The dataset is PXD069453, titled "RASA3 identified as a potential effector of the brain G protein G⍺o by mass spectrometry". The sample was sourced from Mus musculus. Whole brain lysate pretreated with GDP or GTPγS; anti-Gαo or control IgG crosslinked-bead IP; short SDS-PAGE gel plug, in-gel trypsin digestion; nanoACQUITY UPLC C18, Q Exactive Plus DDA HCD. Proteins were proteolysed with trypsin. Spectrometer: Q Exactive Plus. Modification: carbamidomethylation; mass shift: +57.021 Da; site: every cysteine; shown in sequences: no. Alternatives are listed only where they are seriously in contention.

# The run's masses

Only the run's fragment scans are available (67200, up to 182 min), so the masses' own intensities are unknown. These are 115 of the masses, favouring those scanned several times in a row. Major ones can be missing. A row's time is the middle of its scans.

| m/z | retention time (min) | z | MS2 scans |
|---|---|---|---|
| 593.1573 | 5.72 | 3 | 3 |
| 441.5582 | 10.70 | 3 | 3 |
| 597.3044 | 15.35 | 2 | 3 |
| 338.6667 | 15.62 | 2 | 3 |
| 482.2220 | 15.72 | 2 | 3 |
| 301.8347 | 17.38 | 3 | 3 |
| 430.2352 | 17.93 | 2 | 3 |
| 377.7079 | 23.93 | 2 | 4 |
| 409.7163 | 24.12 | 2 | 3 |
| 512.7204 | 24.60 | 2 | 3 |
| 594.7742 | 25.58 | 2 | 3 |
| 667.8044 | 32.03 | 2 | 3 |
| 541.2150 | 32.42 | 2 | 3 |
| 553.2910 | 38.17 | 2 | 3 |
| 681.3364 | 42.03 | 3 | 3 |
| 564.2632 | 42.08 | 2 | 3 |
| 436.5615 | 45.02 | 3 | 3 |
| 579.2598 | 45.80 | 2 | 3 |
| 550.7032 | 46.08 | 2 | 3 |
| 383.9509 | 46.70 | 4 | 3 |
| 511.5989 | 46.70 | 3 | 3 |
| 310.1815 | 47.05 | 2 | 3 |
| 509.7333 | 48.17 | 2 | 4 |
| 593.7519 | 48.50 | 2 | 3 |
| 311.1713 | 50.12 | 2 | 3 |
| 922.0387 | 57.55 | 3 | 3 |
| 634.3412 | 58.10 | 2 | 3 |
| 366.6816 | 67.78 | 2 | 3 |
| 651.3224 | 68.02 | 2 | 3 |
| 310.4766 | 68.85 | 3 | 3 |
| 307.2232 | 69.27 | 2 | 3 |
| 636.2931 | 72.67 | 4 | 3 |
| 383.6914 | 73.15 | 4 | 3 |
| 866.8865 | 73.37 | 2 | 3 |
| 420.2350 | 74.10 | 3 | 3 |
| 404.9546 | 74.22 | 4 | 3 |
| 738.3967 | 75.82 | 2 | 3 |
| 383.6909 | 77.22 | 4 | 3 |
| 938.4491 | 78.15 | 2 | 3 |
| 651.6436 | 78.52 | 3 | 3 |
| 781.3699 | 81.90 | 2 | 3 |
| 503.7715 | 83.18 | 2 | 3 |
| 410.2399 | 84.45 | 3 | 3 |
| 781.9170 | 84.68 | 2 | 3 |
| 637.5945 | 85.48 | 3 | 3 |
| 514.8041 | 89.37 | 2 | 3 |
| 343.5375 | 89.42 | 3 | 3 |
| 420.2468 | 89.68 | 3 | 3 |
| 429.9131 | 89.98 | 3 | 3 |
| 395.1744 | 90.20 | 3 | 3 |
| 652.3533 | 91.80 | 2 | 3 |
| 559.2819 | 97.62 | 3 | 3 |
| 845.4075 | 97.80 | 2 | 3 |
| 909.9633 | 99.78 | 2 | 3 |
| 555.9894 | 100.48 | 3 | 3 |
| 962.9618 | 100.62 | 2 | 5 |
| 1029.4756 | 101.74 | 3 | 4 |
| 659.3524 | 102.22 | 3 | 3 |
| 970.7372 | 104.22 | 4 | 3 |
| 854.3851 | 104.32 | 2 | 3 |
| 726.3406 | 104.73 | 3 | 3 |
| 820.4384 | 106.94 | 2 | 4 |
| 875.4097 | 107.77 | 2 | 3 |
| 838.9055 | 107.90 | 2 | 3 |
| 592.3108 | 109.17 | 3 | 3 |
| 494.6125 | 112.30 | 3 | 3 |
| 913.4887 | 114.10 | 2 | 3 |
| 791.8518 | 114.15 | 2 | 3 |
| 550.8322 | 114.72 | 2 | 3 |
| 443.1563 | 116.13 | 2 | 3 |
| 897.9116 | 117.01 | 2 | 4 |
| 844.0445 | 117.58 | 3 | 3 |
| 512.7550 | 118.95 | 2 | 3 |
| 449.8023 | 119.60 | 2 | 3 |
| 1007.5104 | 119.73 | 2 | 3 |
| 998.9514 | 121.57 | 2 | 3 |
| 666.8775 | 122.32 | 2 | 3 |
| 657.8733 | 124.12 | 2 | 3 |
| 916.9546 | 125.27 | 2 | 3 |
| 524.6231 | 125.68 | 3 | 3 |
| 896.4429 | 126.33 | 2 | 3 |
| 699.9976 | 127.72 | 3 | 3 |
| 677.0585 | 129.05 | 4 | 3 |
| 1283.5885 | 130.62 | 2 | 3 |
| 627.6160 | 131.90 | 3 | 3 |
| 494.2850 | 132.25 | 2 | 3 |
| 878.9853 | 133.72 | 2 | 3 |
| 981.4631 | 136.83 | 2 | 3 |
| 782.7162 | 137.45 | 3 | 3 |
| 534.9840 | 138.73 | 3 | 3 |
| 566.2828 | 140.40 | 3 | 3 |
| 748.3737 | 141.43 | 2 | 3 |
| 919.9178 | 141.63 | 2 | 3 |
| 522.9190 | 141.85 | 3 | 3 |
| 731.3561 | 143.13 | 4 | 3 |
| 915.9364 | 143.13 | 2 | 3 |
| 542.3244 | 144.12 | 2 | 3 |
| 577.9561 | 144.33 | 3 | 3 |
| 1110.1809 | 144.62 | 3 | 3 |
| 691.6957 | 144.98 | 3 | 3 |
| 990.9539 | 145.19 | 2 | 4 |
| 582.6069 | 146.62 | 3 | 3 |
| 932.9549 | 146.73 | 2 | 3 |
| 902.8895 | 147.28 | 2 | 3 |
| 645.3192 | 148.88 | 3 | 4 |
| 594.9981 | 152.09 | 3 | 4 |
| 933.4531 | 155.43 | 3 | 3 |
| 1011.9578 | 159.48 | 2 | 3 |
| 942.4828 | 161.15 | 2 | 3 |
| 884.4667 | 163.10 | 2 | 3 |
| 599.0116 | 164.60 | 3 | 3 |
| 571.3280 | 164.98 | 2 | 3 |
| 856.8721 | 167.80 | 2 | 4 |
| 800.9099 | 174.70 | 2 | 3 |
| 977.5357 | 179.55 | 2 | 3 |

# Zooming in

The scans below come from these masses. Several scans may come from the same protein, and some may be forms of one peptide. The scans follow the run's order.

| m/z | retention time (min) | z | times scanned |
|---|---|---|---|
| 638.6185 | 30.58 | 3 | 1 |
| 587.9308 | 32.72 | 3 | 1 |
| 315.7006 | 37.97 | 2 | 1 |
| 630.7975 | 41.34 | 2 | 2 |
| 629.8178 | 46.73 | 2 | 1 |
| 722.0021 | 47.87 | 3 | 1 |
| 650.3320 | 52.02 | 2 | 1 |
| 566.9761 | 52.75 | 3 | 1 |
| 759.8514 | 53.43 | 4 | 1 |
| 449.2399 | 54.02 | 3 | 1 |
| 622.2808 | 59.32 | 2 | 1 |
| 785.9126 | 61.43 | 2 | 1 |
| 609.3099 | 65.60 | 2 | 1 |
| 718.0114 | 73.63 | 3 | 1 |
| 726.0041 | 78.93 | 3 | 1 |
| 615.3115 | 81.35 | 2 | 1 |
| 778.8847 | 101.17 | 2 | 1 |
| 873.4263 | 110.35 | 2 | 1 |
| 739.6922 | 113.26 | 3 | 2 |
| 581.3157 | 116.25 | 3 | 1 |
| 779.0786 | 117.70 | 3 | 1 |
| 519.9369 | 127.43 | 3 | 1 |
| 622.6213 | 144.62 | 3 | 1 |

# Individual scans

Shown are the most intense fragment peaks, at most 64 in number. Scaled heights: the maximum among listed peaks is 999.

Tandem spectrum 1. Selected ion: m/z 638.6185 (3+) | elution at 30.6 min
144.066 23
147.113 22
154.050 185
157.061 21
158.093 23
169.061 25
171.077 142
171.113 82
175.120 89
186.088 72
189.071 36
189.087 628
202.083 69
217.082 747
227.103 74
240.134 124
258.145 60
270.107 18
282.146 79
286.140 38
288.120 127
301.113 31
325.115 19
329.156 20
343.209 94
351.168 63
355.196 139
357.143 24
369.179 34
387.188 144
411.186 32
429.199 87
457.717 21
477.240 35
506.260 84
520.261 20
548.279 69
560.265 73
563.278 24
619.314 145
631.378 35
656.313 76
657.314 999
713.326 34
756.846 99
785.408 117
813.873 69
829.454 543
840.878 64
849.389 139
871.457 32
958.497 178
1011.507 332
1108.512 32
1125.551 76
Peptide candidates: {"SEANSNGENPEKPGCPAR": "high, 99%"}
Interpreted peaks:
y1-NH3+: 158.09
y1+: 175.12
int. AN: 186.09
a2+: 189.09
int. NS: 202.08
b2+: 217.08
int. PE: 227.10
int. EK-H2O: 240.13
int. EK: 258.15
b3-H2O+: 270.11
b3+: 288.12
int. NGE: 301.11
y6++: 329.16
y3+: 343.21
int. PEK: 355.20
y9++: 506.26
y5+: 560.27
y10++: 563.28
y12++: 656.31
y6+: 657.31
y13++: 713.33
y14++: 756.85
y7+: 785.41
y15++: 813.87
y16-NH3++: 840.88
y16++: 849.39
y9+: 1011.51
y10-NH3+: 1108.51
y10+: 1125.55

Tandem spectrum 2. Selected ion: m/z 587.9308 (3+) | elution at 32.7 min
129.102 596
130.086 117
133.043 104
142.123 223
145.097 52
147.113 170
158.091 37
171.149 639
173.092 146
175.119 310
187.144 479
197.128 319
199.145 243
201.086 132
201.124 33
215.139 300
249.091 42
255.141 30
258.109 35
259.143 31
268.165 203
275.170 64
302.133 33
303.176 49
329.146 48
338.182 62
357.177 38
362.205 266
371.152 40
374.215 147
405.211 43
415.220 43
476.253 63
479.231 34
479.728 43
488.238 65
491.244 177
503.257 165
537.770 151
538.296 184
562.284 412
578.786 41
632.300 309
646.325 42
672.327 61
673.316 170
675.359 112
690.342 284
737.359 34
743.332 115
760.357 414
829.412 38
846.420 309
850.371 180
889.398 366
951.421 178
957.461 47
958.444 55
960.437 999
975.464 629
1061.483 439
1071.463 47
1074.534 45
Peptide candidates: {"FKEASTM[+15.9949]TCQAESGAK": "high, 99%"}
Interpreted peaks:
y1-H2O+: 129.10
y1-NH3+: 130.09
imm C(cam): 133.04
y1+: 147.11
y4-NH3++: 173.09
y2-NH3+: 201.12
b2-NH3+: 259.14
y3+: 275.17
int. QAE: 329.15
y4+: 362.21
b3+: 405.21
b4+: 476.25
y5+: 491.24
y6+: 562.28
b6-H2O+: 646.33
y7-H2O+: 672.33
y7-NH3+: 673.32
y7+: 690.34
y8+: 850.37
y9+: 951.42
Probable second peptide in the scan: ITAEQEEAQR (2+), giving y1+ 175.12, b2+ 215.14, y2+ 303.18, y3+ 374.22, b4+ 415.22, y4+ 503.26, y5+ 632.30, y6+ 760.36, y7+ 889.40, y8+ 960.44, y9+ 1061.48

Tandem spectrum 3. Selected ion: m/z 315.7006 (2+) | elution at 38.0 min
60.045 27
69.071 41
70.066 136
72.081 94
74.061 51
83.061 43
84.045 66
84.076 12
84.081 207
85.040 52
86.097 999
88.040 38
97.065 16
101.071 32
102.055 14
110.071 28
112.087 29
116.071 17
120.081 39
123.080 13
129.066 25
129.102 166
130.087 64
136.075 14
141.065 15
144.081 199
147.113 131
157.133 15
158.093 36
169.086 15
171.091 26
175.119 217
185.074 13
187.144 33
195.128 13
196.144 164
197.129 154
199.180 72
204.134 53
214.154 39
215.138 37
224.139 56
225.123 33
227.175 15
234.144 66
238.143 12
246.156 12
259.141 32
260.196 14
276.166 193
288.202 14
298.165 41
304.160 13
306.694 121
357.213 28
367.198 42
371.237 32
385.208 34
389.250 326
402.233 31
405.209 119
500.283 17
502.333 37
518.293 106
Peptide candidates: no reliable match

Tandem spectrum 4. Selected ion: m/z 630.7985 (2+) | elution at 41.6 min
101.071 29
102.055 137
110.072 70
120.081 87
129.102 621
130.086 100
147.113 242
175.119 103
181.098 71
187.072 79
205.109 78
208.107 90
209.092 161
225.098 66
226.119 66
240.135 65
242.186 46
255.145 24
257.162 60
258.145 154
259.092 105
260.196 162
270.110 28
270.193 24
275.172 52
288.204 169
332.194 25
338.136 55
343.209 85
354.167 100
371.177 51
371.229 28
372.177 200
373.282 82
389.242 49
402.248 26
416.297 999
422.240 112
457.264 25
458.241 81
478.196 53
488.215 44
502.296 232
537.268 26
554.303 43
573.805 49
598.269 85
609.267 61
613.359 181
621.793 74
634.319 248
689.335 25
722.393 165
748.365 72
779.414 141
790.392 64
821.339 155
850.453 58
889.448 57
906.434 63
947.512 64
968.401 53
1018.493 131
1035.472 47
Peptide candidates: {"QPEGTNPDFQK": "high, 99%"}
Interpreted peaks:
a1+: 101.07
imm E: 102.06
imm F: 120.08
y1-H2O+: 129.10
y1-NH3+: 130.09
y1+: 147.11
b2-H2O+: 208.11
b2-NH3+: 209.09
b2+: 226.12
y2-H2O+: 257.16
y2-NH3+: 258.15
y2+: 275.17
b3-NH3+: 338.14
y3+: 422.24
int. PDFQ: 488.22
y4+: 537.27
b6-H2O+: 609.27
parent-H2O++: 621.79
y5+: 634.32
y6+: 748.37
b8-H2O+: 821.34
y8+: 906.43
b9-H2O+: 968.40
y9+: 1035.47

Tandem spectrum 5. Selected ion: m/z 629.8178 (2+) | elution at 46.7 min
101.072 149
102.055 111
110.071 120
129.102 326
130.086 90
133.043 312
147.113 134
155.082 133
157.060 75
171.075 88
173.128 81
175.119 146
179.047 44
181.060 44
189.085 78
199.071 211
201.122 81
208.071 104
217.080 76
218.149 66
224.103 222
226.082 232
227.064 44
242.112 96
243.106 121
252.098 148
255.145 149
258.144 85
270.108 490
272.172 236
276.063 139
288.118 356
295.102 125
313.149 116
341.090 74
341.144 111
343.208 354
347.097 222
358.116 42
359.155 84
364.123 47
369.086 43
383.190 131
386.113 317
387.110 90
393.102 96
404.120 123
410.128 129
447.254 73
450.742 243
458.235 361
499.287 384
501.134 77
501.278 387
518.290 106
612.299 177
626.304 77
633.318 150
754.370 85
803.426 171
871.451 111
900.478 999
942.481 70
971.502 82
Peptide candidates: {"ESAAPGLN[+0.9840]ATAQK": "high, 98%"}
Interpreted peaks:
imm Q: 101.07
a1+: 102.06
y1-H2O+: 129.10
y1-NH3+: 130.09
y1+: 147.11
a2+: 189.09
b2-H2O+: 199.07
b2+: 217.08
y2-NH3+: 258.14
b3-H2O+: 270.11
b3+: 288.12
b4-H2O+: 341.14
b4+: 359.16
int. PGLN[+0.9840]: 383.19
y4+: 447.25
y9++: 450.74
y5+: 518.29
b7+: 626.30
y6+: 633.32
y8+: 803.43
y9+: 900.48
y10+: 971.50

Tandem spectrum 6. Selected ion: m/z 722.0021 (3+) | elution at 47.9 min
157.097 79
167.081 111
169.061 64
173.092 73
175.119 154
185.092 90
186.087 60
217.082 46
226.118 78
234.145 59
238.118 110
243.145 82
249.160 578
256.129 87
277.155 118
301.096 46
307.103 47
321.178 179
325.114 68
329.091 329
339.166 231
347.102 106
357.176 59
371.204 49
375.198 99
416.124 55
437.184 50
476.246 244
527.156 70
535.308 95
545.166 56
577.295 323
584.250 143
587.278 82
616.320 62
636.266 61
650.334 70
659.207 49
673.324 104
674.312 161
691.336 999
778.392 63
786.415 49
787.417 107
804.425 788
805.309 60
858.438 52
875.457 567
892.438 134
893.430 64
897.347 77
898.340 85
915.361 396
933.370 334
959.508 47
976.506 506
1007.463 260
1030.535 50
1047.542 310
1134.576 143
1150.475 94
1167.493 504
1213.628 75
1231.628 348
Peptide candidates: {"EGCSENKQPSATALNTTAER": "high, 99%"}
Interpreted peaks:
int. PS-CO: 157.10
int. PS-H2O: 167.08
b2-H2O+: 169.06
int. AT: 173.09
y1+: 175.12
int. PS: 185.09
int. SE: 217.08
int. QP: 226.12
int. PSA-H2O: 238.12
int. NK: 243.15
int. PSA: 256.13
b3-H2O+: 329.09
b3+: 347.10
int. PSAT: 357.18
int. NKQ: 371.20
y3+: 375.20
b4-H2O+: 416.12
y4+: 476.25
b5-H2O+: 545.17
y5+: 577.30
y12++: 616.32
b12-H2O++: 636.27
b6-H2O+: 659.21
y6-H2O+: 673.32
y6-NH3+: 674.31
y6+: 691.34
y7-H2O+: 786.42
y7+: 804.43
b7+: 805.31
y8-NH3+: 858.44
y8+: 875.46
b8-H2O+: 915.36
b8+: 933.37
y9+: 976.51
y10+: 1047.54
y11+: 1134.58
y12-H2O+: 1213.63
y12+: 1231.63

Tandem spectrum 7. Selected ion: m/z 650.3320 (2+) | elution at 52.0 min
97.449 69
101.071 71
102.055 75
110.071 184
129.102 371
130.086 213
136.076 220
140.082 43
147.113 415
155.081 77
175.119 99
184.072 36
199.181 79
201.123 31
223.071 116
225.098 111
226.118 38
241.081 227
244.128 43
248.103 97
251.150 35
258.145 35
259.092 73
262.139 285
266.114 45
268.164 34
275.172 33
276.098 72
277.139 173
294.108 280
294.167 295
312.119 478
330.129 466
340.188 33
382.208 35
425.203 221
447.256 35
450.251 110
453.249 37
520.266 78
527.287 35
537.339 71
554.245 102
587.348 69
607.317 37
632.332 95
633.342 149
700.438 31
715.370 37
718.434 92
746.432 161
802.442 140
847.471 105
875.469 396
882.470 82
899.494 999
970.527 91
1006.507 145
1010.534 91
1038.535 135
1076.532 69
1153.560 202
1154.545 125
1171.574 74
Peptide candidates: {"[+42.0106]-ESAAPGLNATAQK": "fairly high, 85%", "other": "very low, 15%"}
Interpreted peaks:
imm Q: 101.07
imm E: 102.06
y1-H2O+: 129.10
y1-NH3+: 130.09
y1+: 147.11
int. PG: 155.08
int. APG: 226.12
b2-H2O+: 241.08
int. ATA: 244.13
y2-NH3+: 258.15
b2+: 259.09
int. PGL: 268.16
y2+: 275.17
b3-H2O+: 312.12
b3+: 330.13
int. PGLN: 382.21
y4+: 447.26
y9++: 450.25
y6+: 632.33
y8+: 802.44
y9-NH3+: 882.47
y9+: 899.49
y10+: 970.53
Probable second peptide in the scan: HRPELIEYDK (2+), giving y2+ 262.14, b2+ 294.17, y3+ 425.20, b4+ 520.27, y4+ 554.25, b5+ 633.34, b6+ 746.43, b7+ 875.47, y8+ 1006.51, b8+ 1038.54, b9+ 1153.56

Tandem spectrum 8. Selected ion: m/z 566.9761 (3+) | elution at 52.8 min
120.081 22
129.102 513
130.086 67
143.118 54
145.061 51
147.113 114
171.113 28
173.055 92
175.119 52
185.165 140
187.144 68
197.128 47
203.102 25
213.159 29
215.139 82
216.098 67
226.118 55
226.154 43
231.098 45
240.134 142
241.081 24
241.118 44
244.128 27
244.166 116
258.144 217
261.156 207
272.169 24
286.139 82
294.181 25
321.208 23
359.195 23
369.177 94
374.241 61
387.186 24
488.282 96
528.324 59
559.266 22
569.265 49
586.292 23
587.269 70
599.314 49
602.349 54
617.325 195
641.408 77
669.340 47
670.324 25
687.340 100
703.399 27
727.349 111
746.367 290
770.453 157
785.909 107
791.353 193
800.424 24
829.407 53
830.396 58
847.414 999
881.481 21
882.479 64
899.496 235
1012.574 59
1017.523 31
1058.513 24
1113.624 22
Peptide candidates: {"KSQQNTLEELRQPK": "high, 99%"}
Interpreted peaks:
y1-H2O+: 129.10
y1-NH3+: 130.09
y1+: 147.11
y2-H2O+: 226.15
y2+: 244.17
y5++: 321.21
y4+: 528.32
b5-NH3+: 569.27
b5+: 586.29
y5+: 641.41
b6+: 687.34
y6+: 770.45
y13++: 785.91
b7+: 800.42
y7-H2O+: 881.48
y7+: 899.50
y8+: 1012.57
b9+: 1058.51
y9+: 1113.62

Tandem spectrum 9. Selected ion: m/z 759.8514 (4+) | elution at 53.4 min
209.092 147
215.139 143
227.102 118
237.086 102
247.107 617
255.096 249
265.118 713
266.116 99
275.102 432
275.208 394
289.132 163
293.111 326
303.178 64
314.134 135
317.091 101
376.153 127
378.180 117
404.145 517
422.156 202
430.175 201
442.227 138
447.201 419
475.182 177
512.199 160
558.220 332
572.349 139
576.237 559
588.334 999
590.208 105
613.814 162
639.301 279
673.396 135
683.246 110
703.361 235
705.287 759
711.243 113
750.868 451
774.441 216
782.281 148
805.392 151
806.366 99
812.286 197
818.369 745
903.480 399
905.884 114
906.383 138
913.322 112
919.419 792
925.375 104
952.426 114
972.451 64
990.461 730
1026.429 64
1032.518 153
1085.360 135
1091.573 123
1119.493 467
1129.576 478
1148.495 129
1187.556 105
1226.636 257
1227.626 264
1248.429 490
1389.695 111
Peptide candidates: {"AESSCKPSNSGGGANKDYPPESLDPTDKK": "fairly high, 90%"}
Interpreted peaks:
y2+: 275.21
y5+: 588.33
y11++: 613.81
y6+: 703.36
y8+: 903.48
b18++: 905.88
b18++ isotope: 906.38
y9+: 1032.52
y10+: 1129.58
y23++: 1187.56
y11+: 1226.64
y12+: 1389.70

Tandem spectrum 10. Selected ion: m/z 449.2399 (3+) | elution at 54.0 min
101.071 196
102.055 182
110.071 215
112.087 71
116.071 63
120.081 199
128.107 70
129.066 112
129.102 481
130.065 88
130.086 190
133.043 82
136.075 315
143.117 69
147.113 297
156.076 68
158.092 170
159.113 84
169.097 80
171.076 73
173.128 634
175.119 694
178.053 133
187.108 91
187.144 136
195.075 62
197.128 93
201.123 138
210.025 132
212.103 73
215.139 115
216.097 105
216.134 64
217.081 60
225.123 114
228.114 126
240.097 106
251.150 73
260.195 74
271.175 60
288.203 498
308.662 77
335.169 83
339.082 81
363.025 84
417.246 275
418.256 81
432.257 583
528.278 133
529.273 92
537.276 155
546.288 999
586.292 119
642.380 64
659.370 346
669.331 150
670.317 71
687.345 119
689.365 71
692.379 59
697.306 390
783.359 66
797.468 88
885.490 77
Compared with scan 8, this peptide measures about 353.21 Da lighter. Recurring here: that scan's b5+ and b6+. Moved by the same mass: scan 8's y4+ to 175.12 (y1+ here), y5+ to 288.20 (y2+ here), y6+ to 417.25 (y3+ here), y7+ to 546.29 (y4+ here), y8+ to 659.37 (y5+ here).
Peptide candidates: {"KSQQNTLEELR": "high, 99%"}
Interpreted peaks:
imm Q: 101.07
imm E: 102.06
imm R-NH3: 112.09
y1-NH3+: 158.09
y1+: 175.12
b2+: 216.13
b4-NH3++: 228.11
y2-NH3+: 271.18
y2+: 288.20
b6-H2O++: 335.17
y3+: 417.25
y4-H2O+: 528.28
y4+: 546.29
b5+: 586.29
y5+: 659.37
b6-H2O+: 669.33
b6-NH3+: 670.32
b6+: 687.35

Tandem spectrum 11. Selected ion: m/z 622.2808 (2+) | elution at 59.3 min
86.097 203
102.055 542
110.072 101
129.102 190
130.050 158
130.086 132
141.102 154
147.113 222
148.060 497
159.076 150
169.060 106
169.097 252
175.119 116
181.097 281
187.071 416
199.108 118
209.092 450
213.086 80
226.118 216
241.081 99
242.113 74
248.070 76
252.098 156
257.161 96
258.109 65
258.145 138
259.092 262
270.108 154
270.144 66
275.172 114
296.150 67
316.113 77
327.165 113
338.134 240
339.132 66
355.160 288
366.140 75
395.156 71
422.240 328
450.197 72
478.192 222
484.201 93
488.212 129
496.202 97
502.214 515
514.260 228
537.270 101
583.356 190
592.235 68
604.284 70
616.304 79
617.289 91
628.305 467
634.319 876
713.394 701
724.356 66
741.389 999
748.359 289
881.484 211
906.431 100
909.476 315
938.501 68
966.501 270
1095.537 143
Compared with scan 4, the neutral mass is about 17.04 Da lighter. Shared peaks include scan 4's y1+, y2+, y3+, y4+, y5+, y6+ and y8+.
Peptide candidates: {"[-17.0265]-QPEGTNPDFQK": "high, 99%"}
Interpreted peaks:
imm E: 102.06
y1-H2O+: 129.10
y1-NH3+: 130.09
y1+: 147.11
a2+: 181.10
b2+: 209.09
y2-H2O+: 257.16
y2-NH3+: 258.15
y2+: 275.17
b3+: 338.13
b4+: 395.16
y3+: 422.24
b5-H2O+: 478.19
int. PDFQ: 488.21
b5+: 496.20
y4+: 537.27
b6-H2O+: 592.24
y5-H2O+: 616.30
y5-NH3+: 617.29
y5+: 634.32
y6+: 748.36
y8+: 906.43

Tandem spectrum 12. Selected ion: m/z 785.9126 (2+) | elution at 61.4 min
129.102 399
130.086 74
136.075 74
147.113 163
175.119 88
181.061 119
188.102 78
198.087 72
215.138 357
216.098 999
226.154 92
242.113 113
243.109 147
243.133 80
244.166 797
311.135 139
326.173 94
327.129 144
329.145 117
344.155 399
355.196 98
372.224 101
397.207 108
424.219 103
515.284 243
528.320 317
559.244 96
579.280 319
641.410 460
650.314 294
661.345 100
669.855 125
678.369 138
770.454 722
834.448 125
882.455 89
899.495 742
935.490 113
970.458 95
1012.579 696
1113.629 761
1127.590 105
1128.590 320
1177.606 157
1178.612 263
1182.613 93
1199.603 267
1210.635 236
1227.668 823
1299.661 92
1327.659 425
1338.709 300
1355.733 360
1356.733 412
Compared with scan 8, this peptide measures about 128.10 Da lighter. Shared peaks include scan 8's y1+, y2+, y4+, y5+, y6+, y7+, y8+ and y9+. Moved by the same mass: that scan's b6+ to 559.24 (b5+ here).
Peptide candidates: {"SQQNTLEELRQPK": "high, 99%"}
Interpreted peaks:
y1-H2O+: 129.10
y1-NH3+: 130.09
y1+: 147.11
a2+: 188.10
b2-H2O+: 198.09
int. TL: 215.14
b2+: 216.10
y2-H2O+: 226.15
int. QN: 243.11
int. LE: 243.13
y2+: 244.17
b3-NH3+: 327.13
b3+: 344.16
y3-NH3+: 355.20
y3+: 372.22
y4+: 528.32
b5+: 559.24
y5+: 641.41
y11-NH3++: 669.86
y11++: 678.37
y6+: 770.45
y7+: 899.50
y8+: 1012.58
y9+: 1113.63
b10+: 1199.60
y10-NH3+: 1210.64
y10+: 1227.67
a11+: 1299.66
b11+: 1327.66
y11-NH3+: 1338.71
y11+: 1355.73
y11+ isotope: 1356.73

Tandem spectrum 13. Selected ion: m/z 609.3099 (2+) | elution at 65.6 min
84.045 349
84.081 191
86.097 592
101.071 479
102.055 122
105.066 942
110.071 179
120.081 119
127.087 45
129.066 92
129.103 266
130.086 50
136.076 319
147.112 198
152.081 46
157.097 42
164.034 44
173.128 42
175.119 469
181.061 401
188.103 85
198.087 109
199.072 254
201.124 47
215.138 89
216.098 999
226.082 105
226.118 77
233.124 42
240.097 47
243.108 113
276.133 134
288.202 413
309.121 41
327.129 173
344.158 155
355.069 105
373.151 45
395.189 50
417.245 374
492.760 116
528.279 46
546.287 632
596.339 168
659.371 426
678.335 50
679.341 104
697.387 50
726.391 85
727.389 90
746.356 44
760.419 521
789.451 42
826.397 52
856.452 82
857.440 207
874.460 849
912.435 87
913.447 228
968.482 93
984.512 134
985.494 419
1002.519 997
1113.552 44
Compared with scan 10, the neutral mass is about 128.09 Da lighter. Recurring here: scan 10's y1+, y2+, y3+, y4+ and y5+.
Peptide candidates: {"SQQNTLEELR": "high, 99%"}
Interpreted peaks:
imm E-H2O: 84.05
imm L/I: 86.10
imm Q: 101.07
imm E: 102.06
y1+: 175.12
a2+: 188.10
b2-H2O+: 198.09
b2-NH3+: 199.07
int. TL: 215.14
b2+: 216.10
int. QN: 243.11
y2+: 288.20
b3-NH3+: 327.13
b3+: 344.16
y3+: 417.25
y8-H2O++: 492.76
y4-H2O+: 528.28
y4+: 546.29
y5+: 659.37
y6+: 760.42
y7-H2O+: 856.45
y7-NH3+: 857.44
y7+: 874.46
y8-H2O+: 984.51
y8-NH3+: 985.49
y8+: 1002.52
y9-NH3+: 1113.55

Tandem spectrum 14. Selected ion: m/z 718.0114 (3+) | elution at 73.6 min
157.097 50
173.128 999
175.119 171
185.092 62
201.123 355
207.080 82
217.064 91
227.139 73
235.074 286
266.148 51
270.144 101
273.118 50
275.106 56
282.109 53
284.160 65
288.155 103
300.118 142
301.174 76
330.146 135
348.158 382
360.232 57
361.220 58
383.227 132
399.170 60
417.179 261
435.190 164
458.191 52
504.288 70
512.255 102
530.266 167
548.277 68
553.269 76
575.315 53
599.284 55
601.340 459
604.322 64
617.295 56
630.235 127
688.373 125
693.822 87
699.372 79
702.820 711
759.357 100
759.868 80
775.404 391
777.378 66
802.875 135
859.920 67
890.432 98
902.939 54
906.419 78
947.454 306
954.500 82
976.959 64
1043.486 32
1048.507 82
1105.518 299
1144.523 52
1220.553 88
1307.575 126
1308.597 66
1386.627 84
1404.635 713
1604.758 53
Peptide candidates: {"TVM[+15.9949]SLSLPSDGTGDSSPGSGKR": "high, 99%"}
Interpreted peaks:
int. PS-CO: 157.10
a2+: 173.13
y1+: 175.12
int. PS: 185.09
b2+: 201.12
int. M[+15.9949]S-CO: 207.08
int. M[+15.9949]S-H2O: 217.06
int. M[+15.9949]S: 235.07
int. SLS-H2O: 270.14
int. PSD-H2O: 282.11
b3-CH4SO+: 284.16
int. SLS: 288.16
int. PSD: 300.12
y6++: 301.17
b3-H2O+: 330.15
b3+: 348.16
y3+: 360.23
b4-H2O+: 417.18
b4+: 435.19
int. PSDGT: 458.19
y5+: 504.29
b5-H2O+: 530.27
b5+: 548.28
y12++: 553.27
y6+: 601.34
b6-H2O+: 617.30
y7+: 688.37
y15-H2O++: 693.82
y15++: 702.82
y16++: 759.36
y8+: 775.40
y17++: 802.88
y9+: 890.43
y19++: 902.94
y10+: 947.45
y11+: 1048.51
y12+: 1105.52
y13+: 1220.55
y14+: 1307.58
y15-H2O+: 1386.63
y15+: 1404.64
y17+: 1604.76

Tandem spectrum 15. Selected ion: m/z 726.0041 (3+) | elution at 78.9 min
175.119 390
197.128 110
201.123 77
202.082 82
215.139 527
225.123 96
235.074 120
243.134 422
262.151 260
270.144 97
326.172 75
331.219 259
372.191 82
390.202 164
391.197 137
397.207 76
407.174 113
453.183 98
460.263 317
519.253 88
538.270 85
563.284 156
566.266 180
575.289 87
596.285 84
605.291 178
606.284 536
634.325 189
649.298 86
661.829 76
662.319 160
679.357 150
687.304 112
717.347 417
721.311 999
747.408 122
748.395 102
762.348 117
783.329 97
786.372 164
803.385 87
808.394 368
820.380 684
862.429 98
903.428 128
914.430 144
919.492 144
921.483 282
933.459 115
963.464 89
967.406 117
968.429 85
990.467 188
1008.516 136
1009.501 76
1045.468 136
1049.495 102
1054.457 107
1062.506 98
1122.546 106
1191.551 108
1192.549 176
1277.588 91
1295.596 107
Peptide candidates: {"GSGNHLLELSNSM[+15.9949]VDSQESR": "high, 99%"}
Interpreted peaks:
y1+: 175.12
int. LS: 201.12
b3+: 202.08
int. LE-CO: 215.14
int. LE-H2O: 225.12
int. SM[+15.9949]: 235.07
int. LE: 243.13
y2+: 262.15
y3+: 391.20
b5+: 453.18
y4+: 519.25
a6+: 538.27
b6+: 566.27
b12-H2O++: 596.29
b12++: 605.29
y5+: 606.28
b7-NH3+: 662.32
b7+: 679.36
y6+: 721.31
b8+: 808.39
y7+: 820.38
b9+: 921.48
y8+: 967.41
b10+: 1008.52
y9+: 1054.46
b11+: 1122.55
b12-NH3+: 1192.55

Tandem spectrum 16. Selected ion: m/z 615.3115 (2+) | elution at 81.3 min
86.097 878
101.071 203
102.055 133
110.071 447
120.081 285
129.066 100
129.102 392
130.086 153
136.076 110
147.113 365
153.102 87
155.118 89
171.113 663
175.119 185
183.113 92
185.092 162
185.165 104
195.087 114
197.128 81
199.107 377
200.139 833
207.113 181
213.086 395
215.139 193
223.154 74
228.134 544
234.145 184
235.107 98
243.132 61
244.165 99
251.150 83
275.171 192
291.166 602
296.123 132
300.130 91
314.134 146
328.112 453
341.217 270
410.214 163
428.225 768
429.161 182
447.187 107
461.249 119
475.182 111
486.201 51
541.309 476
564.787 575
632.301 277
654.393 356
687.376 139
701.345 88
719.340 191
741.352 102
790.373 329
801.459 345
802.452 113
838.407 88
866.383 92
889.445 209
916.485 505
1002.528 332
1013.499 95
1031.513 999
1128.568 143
Peptide candidates: {"TPDDFLLHGSK": "high, 99%"}
Interpreted peaks:
imm L/I: 86.10
imm H: 110.07
imm F: 120.08
y1-H2O+: 129.10
y1-NH3+: 130.09
y1+: 147.11
a2+: 171.11
int. PD-CO: 185.09
int. HG: 195.09
b2+: 199.11
int. PD: 213.09
int. LH-CO: 223.15
y2+: 234.15
int. LH: 251.15
y3+: 291.17
b3-H2O+: 296.12
b3+: 314.13
int. PDD: 328.11
y4-H2O+: 410.21
y4+: 428.23
b4+: 429.16
int. PDDF: 475.18
y5+: 541.31
y10++: 564.79
y6+: 654.39
int. PDDFLL: 701.35
y7+: 801.46
y8+: 916.49
y9-H2O+: 1013.50
y9+: 1031.51
y10+: 1128.57

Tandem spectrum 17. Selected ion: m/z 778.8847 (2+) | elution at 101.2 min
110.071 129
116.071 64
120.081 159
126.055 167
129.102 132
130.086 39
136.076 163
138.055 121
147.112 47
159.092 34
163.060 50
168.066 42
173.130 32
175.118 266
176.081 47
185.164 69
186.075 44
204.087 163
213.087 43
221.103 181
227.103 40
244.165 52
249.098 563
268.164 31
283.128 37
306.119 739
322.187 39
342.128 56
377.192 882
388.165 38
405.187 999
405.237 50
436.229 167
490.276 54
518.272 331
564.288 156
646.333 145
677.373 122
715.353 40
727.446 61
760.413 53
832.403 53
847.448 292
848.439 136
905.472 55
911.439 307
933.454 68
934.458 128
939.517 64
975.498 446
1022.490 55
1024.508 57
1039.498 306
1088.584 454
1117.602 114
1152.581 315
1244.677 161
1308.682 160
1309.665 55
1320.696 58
Peptide candidates: {"[-17.0265]-QHGVLQSM[+15.9949]LQNFR": "high, 99%"}
Interpreted peaks:
imm H: 110.07
imm F: 120.08
y1+: 175.12
a2+: 221.10
b2+: 249.10
b3+: 306.12
y2+: 322.19
a4+: 377.19
b4-NH3+: 388.17
b4+: 405.19
y3+: 436.23
a5+: 490.28
b5+: 518.27
y4+: 564.29
b6+: 646.33
y5+: 677.37
b7-H2O+: 715.35
y6-CH4SO+: 760.41
y7+: 911.44
y8-CH4SO+: 975.50
y8+: 1039.50
y9-CH4SO+: 1088.58
y9+: 1152.58
y11-CH4SO+: 1244.68
y11+: 1308.68

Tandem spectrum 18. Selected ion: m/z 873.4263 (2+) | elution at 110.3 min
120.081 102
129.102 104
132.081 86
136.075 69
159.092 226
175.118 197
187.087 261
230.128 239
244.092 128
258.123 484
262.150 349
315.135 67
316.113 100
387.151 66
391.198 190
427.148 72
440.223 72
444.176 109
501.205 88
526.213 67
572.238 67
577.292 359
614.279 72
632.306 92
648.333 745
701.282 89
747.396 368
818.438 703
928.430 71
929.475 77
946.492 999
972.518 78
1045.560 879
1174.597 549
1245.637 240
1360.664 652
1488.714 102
Peptide candidates: {"AWQDAEVQAVASVESR": "high, 99%"}
Interpreted peaks:
imm W: 159.09
y1+: 175.12
a2+: 230.13
int. QD: 244.09
b2+: 258.12
y2+: 262.15
int. DAE: 316.11
y3+: 391.20
b4+: 501.21
b5+: 572.24
y5+: 577.29
y6+: 648.33
b6+: 701.28
y7+: 747.40
y8+: 818.44
b8+: 928.43
y9-NH3+: 929.48
y9+: 946.49
y10+: 1045.56
y11+: 1174.60
y12+: 1245.64
y13+: 1360.66
y14+: 1488.71

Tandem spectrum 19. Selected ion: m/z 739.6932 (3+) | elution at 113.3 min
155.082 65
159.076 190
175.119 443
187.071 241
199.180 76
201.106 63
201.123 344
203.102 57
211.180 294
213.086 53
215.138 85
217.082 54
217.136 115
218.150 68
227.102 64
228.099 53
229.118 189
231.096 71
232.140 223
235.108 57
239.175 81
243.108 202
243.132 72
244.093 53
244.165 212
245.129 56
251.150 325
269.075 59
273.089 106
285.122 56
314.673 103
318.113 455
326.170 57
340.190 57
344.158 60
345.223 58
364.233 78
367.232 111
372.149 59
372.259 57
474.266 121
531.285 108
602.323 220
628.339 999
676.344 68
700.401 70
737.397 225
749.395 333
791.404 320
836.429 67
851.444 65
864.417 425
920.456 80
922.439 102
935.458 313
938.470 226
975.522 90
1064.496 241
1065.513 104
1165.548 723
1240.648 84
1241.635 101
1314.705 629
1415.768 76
Peptide candidates: {"LHLGSTQDSLTEADFQELGR": "fairly high, 90%"}
Interpreted peaks:
y1+: 175.12
y2+: 232.14
b2+: 251.15
y3+: 345.22
b3+: 364.23
y4+: 474.27
y5+: 602.32
b7+: 737.40
y6+: 749.40
y7+: 864.42
y8+: 935.46
y9+: 1064.50
y10+: 1165.55

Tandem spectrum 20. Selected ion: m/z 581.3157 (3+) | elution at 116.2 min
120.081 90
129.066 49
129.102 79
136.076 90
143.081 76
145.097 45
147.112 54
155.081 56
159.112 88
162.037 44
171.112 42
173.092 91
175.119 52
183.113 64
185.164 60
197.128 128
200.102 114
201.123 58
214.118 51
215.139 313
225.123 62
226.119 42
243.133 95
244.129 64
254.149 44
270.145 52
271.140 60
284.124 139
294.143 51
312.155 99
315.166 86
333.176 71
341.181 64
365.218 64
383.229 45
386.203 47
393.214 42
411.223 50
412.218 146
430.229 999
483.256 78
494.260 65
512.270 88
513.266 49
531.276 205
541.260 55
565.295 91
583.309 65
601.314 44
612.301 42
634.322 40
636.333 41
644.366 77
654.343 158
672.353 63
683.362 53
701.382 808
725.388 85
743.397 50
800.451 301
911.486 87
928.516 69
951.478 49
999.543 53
Peptide candidates: {"ELSVTAAAAQVGLTPGEK": "high, 99%"}
Interpreted peaks:
y1-H2O+: 129.10
int. AA: 143.08
int. TA-CO: 145.10
y1+: 147.11
int. PG: 155.08
int. GL: 171.11
int. TA: 173.09
int. LS-H2O: 183.11
int. AQ: 200.10
int. LS: 201.12
int. AAA: 214.12
a2+: 215.14
b2-H2O+: 225.12
int. TAA-H2O: 226.12
b2+: 243.13
int. TAA: 244.13
int. AAQ: 271.14
int. PGE: 284.12
b3-H2O+: 312.16
y3-H2O+: 315.17
y3+: 333.18
b4-H2O+: 411.22
y4-H2O+: 412.22
y4+: 430.23
b5-H2O+: 512.27
y5-H2O+: 513.27
y5+: 531.28
b6-H2O+: 583.31
b6+: 601.31
y6+: 644.37
b7-H2O+: 654.34
b7+: 672.35
y7+: 701.38
b8-H2O+: 725.39
b8+: 743.40
y8+: 800.45
y9-NH3+: 911.49
y9+: 928.52
y10+: 999.54

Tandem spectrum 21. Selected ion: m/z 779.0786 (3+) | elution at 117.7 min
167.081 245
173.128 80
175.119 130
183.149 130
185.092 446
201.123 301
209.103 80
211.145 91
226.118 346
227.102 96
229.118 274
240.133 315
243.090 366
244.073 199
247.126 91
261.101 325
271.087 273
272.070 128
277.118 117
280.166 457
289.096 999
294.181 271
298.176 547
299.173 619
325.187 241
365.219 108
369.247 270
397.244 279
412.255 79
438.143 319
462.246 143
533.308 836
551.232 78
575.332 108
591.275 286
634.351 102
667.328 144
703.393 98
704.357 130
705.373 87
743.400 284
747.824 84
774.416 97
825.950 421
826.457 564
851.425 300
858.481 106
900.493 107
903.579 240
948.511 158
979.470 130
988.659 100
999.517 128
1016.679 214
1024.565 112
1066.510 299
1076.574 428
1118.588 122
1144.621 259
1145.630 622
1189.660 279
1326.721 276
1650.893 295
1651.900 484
Peptide candidates: {"QCPSIVPQVHIQAATATPAAFK": "fairly high, 90%"}
Interpreted peaks:
int. PAA: 240.13
a2+: 261.10
b2-H2O+: 271.09
b2-NH3+: 272.07
int. PSI-H2O: 280.17
b2+: 289.10
y2+: 294.18
int. PSI: 298.18
int. VPQ: 325.19
y3+: 365.22
int. PSIV: 397.24
int. PQVH: 462.25
y5+: 533.31
int. PQVHI: 575.33
y6+: 634.35
b6-H2O+: 667.33
y16++: 825.95
y16++ isotope: 826.46
y10+: 948.51
y11+: 1076.57
y12+: 1189.66
y13+: 1326.72
y16+: 1650.89
y16+ isotope: 1651.90

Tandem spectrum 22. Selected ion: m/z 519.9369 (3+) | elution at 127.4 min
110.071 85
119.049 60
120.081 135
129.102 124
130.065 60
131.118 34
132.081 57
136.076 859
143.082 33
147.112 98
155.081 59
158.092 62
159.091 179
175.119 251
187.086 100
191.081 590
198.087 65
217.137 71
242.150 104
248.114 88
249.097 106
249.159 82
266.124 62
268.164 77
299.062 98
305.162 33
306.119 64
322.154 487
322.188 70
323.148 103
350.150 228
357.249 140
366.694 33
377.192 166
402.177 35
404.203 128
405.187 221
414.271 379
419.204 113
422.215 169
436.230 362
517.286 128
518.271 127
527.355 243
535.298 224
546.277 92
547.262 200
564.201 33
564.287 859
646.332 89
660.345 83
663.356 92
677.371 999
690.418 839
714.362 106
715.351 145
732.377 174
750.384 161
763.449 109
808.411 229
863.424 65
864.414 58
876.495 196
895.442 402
Compared with scan 17, this peptide measures about 1.03 Da heavier. Recurring here: scan 17's y1+, y2+, y3+, y4+ and y5+.
Peptide candidates: {"QHGVLQSMLQNFR": "high, 99%"}
Interpreted peaks:
imm H: 110.07
imm F: 120.08
y1-NH3+: 158.09
y1+: 175.12
int. LQ: 242.15
b2-H2O+: 248.11
b2-NH3+: 249.10
b2+: 266.12
y2-NH3+: 305.16
b3-NH3+: 306.12
y2+: 322.19
b3+: 323.15
b7-H2O++: 366.69
b4-H2O+: 404.20
b4-NH3+: 405.19
y3-NH3+: 419.20
b4+: 422.22
y3+: 436.23
b5-H2O+: 517.29
b5-NH3+: 518.27
b5+: 535.30
y4-H2O+: 546.28
y4-NH3+: 547.26
y4+: 564.29
b6-NH3+: 646.33
y5-NH3+: 660.35
b6+: 663.36
y5+: 677.37
b7-H2O+: 732.38
b7+: 750.38
y6+: 808.41
b8-H2O+: 863.42
y7+: 895.44

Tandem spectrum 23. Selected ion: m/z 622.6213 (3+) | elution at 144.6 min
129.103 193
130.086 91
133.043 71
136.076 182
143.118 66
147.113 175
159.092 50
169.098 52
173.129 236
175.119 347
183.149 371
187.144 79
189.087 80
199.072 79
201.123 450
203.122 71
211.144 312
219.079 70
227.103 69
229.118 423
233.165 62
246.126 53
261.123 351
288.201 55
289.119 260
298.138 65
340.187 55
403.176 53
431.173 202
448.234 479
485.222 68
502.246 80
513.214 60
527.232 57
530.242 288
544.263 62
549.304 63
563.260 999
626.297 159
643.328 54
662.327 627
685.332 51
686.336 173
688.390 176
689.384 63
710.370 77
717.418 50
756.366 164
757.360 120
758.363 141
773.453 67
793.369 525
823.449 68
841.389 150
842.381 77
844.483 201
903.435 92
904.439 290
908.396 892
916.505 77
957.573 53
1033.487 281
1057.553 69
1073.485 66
Peptide candidates: {"VGCNVLDTVDMVDCLR": "high, 99%"}
Interpreted peaks:
a2+: 129.10
imm C(cam): 133.04
int. TV-CO: 173.13
y1+: 175.12
int. TV: 201.12
int. LD: 229.12
y2+: 288.20
a4+: 403.18
b4+: 431.17
y3+: 448.23
a5+: 502.25
b5-NH3+: 513.21
b5+: 530.24
y4+: 563.26
b6-NH3+: 626.30
b6+: 643.33
y5+: 662.33
b7+: 758.36
y6+: 793.37
b8-H2O+: 841.39
b8-NH3+: 842.38
y7+: 908.40
b10+: 1073.49

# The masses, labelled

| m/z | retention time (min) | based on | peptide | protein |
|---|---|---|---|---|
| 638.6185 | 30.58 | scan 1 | SEANSNGENPEKPGCPAR | Gprin3 |
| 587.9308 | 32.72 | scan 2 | FKEASTM[+15.9949]TCQAESGAK | Gprin3 |
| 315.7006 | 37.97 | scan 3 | no label | - |
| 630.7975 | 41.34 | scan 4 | QPEGTNPDFQK | Gprin3 |
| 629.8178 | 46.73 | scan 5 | ESAAPGLN[+0.9840]ATAQK | Gprin3 |
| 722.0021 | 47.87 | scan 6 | EGCSENKQPSATALNTTAER | Gprin3 |
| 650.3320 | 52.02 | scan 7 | [+42.0106]-ESAAPGLNATAQK | Gprin3 |
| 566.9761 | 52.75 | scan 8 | KSQQNTLEELRQPK | Gprin3 |
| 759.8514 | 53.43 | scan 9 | AESSCKPSNSGGGANKDYPPESLDPTDKK | Gprin3 |
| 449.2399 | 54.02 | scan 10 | KSQQNTLEELR | Gprin3 |
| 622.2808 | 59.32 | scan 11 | [-17.0265]-QPEGTNPDFQK | Gprin3 |
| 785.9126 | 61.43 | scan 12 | SQQNTLEELRQPK | Gprin3 |
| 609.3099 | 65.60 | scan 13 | SQQNTLEELR | Gprin3 |
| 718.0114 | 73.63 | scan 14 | TVM[+15.9949]SLSLPSDGTGDSSPGSGKR | Gprin3 |
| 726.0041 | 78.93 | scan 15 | GSGNHLLELSNSM[+15.9949]VDSQESR | Gprin3 |
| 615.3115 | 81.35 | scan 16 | TPDDFLLHGSK | Gprin3 |
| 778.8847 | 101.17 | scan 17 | [-17.0265]-QHGVLQSM[+15.9949]LQNFR | Gprin3 |
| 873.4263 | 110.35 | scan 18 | AWQDAEVQAVASVESR | Gprin3 |
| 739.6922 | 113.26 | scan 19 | LHLGSTQDSLTEADFQELGR | a variant or close relative of Vps4a |
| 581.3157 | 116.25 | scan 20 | ELSVTAAAAQVGLTPGEK | Gprin3 |
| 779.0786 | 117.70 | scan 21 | QCPSIVPQVHIQAATATPAAFK | Gprin3 |
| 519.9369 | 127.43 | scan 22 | QHGVLQSMLQNFR | Gprin3 |
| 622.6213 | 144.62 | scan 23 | VGCNVLDTVDMVDCLR | Nlgn3 |

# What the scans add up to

- Scans 1, 2, 4, 5, 6, 7, 8, 9, 10, 11, 12, 13, 14, 15, 16, 17, 18, 20, 21 and 22: 17 peptides of G protein-regulated inducer of neurite outgrowth 3 (Gprin3, Q8BWS5). These scans cover residues 94-117, 156-173, 233-252, 286-301, 307-322, 358-399, 443-453, 494-522, 576-611, 633-650 and 736-748 of its 763 residues.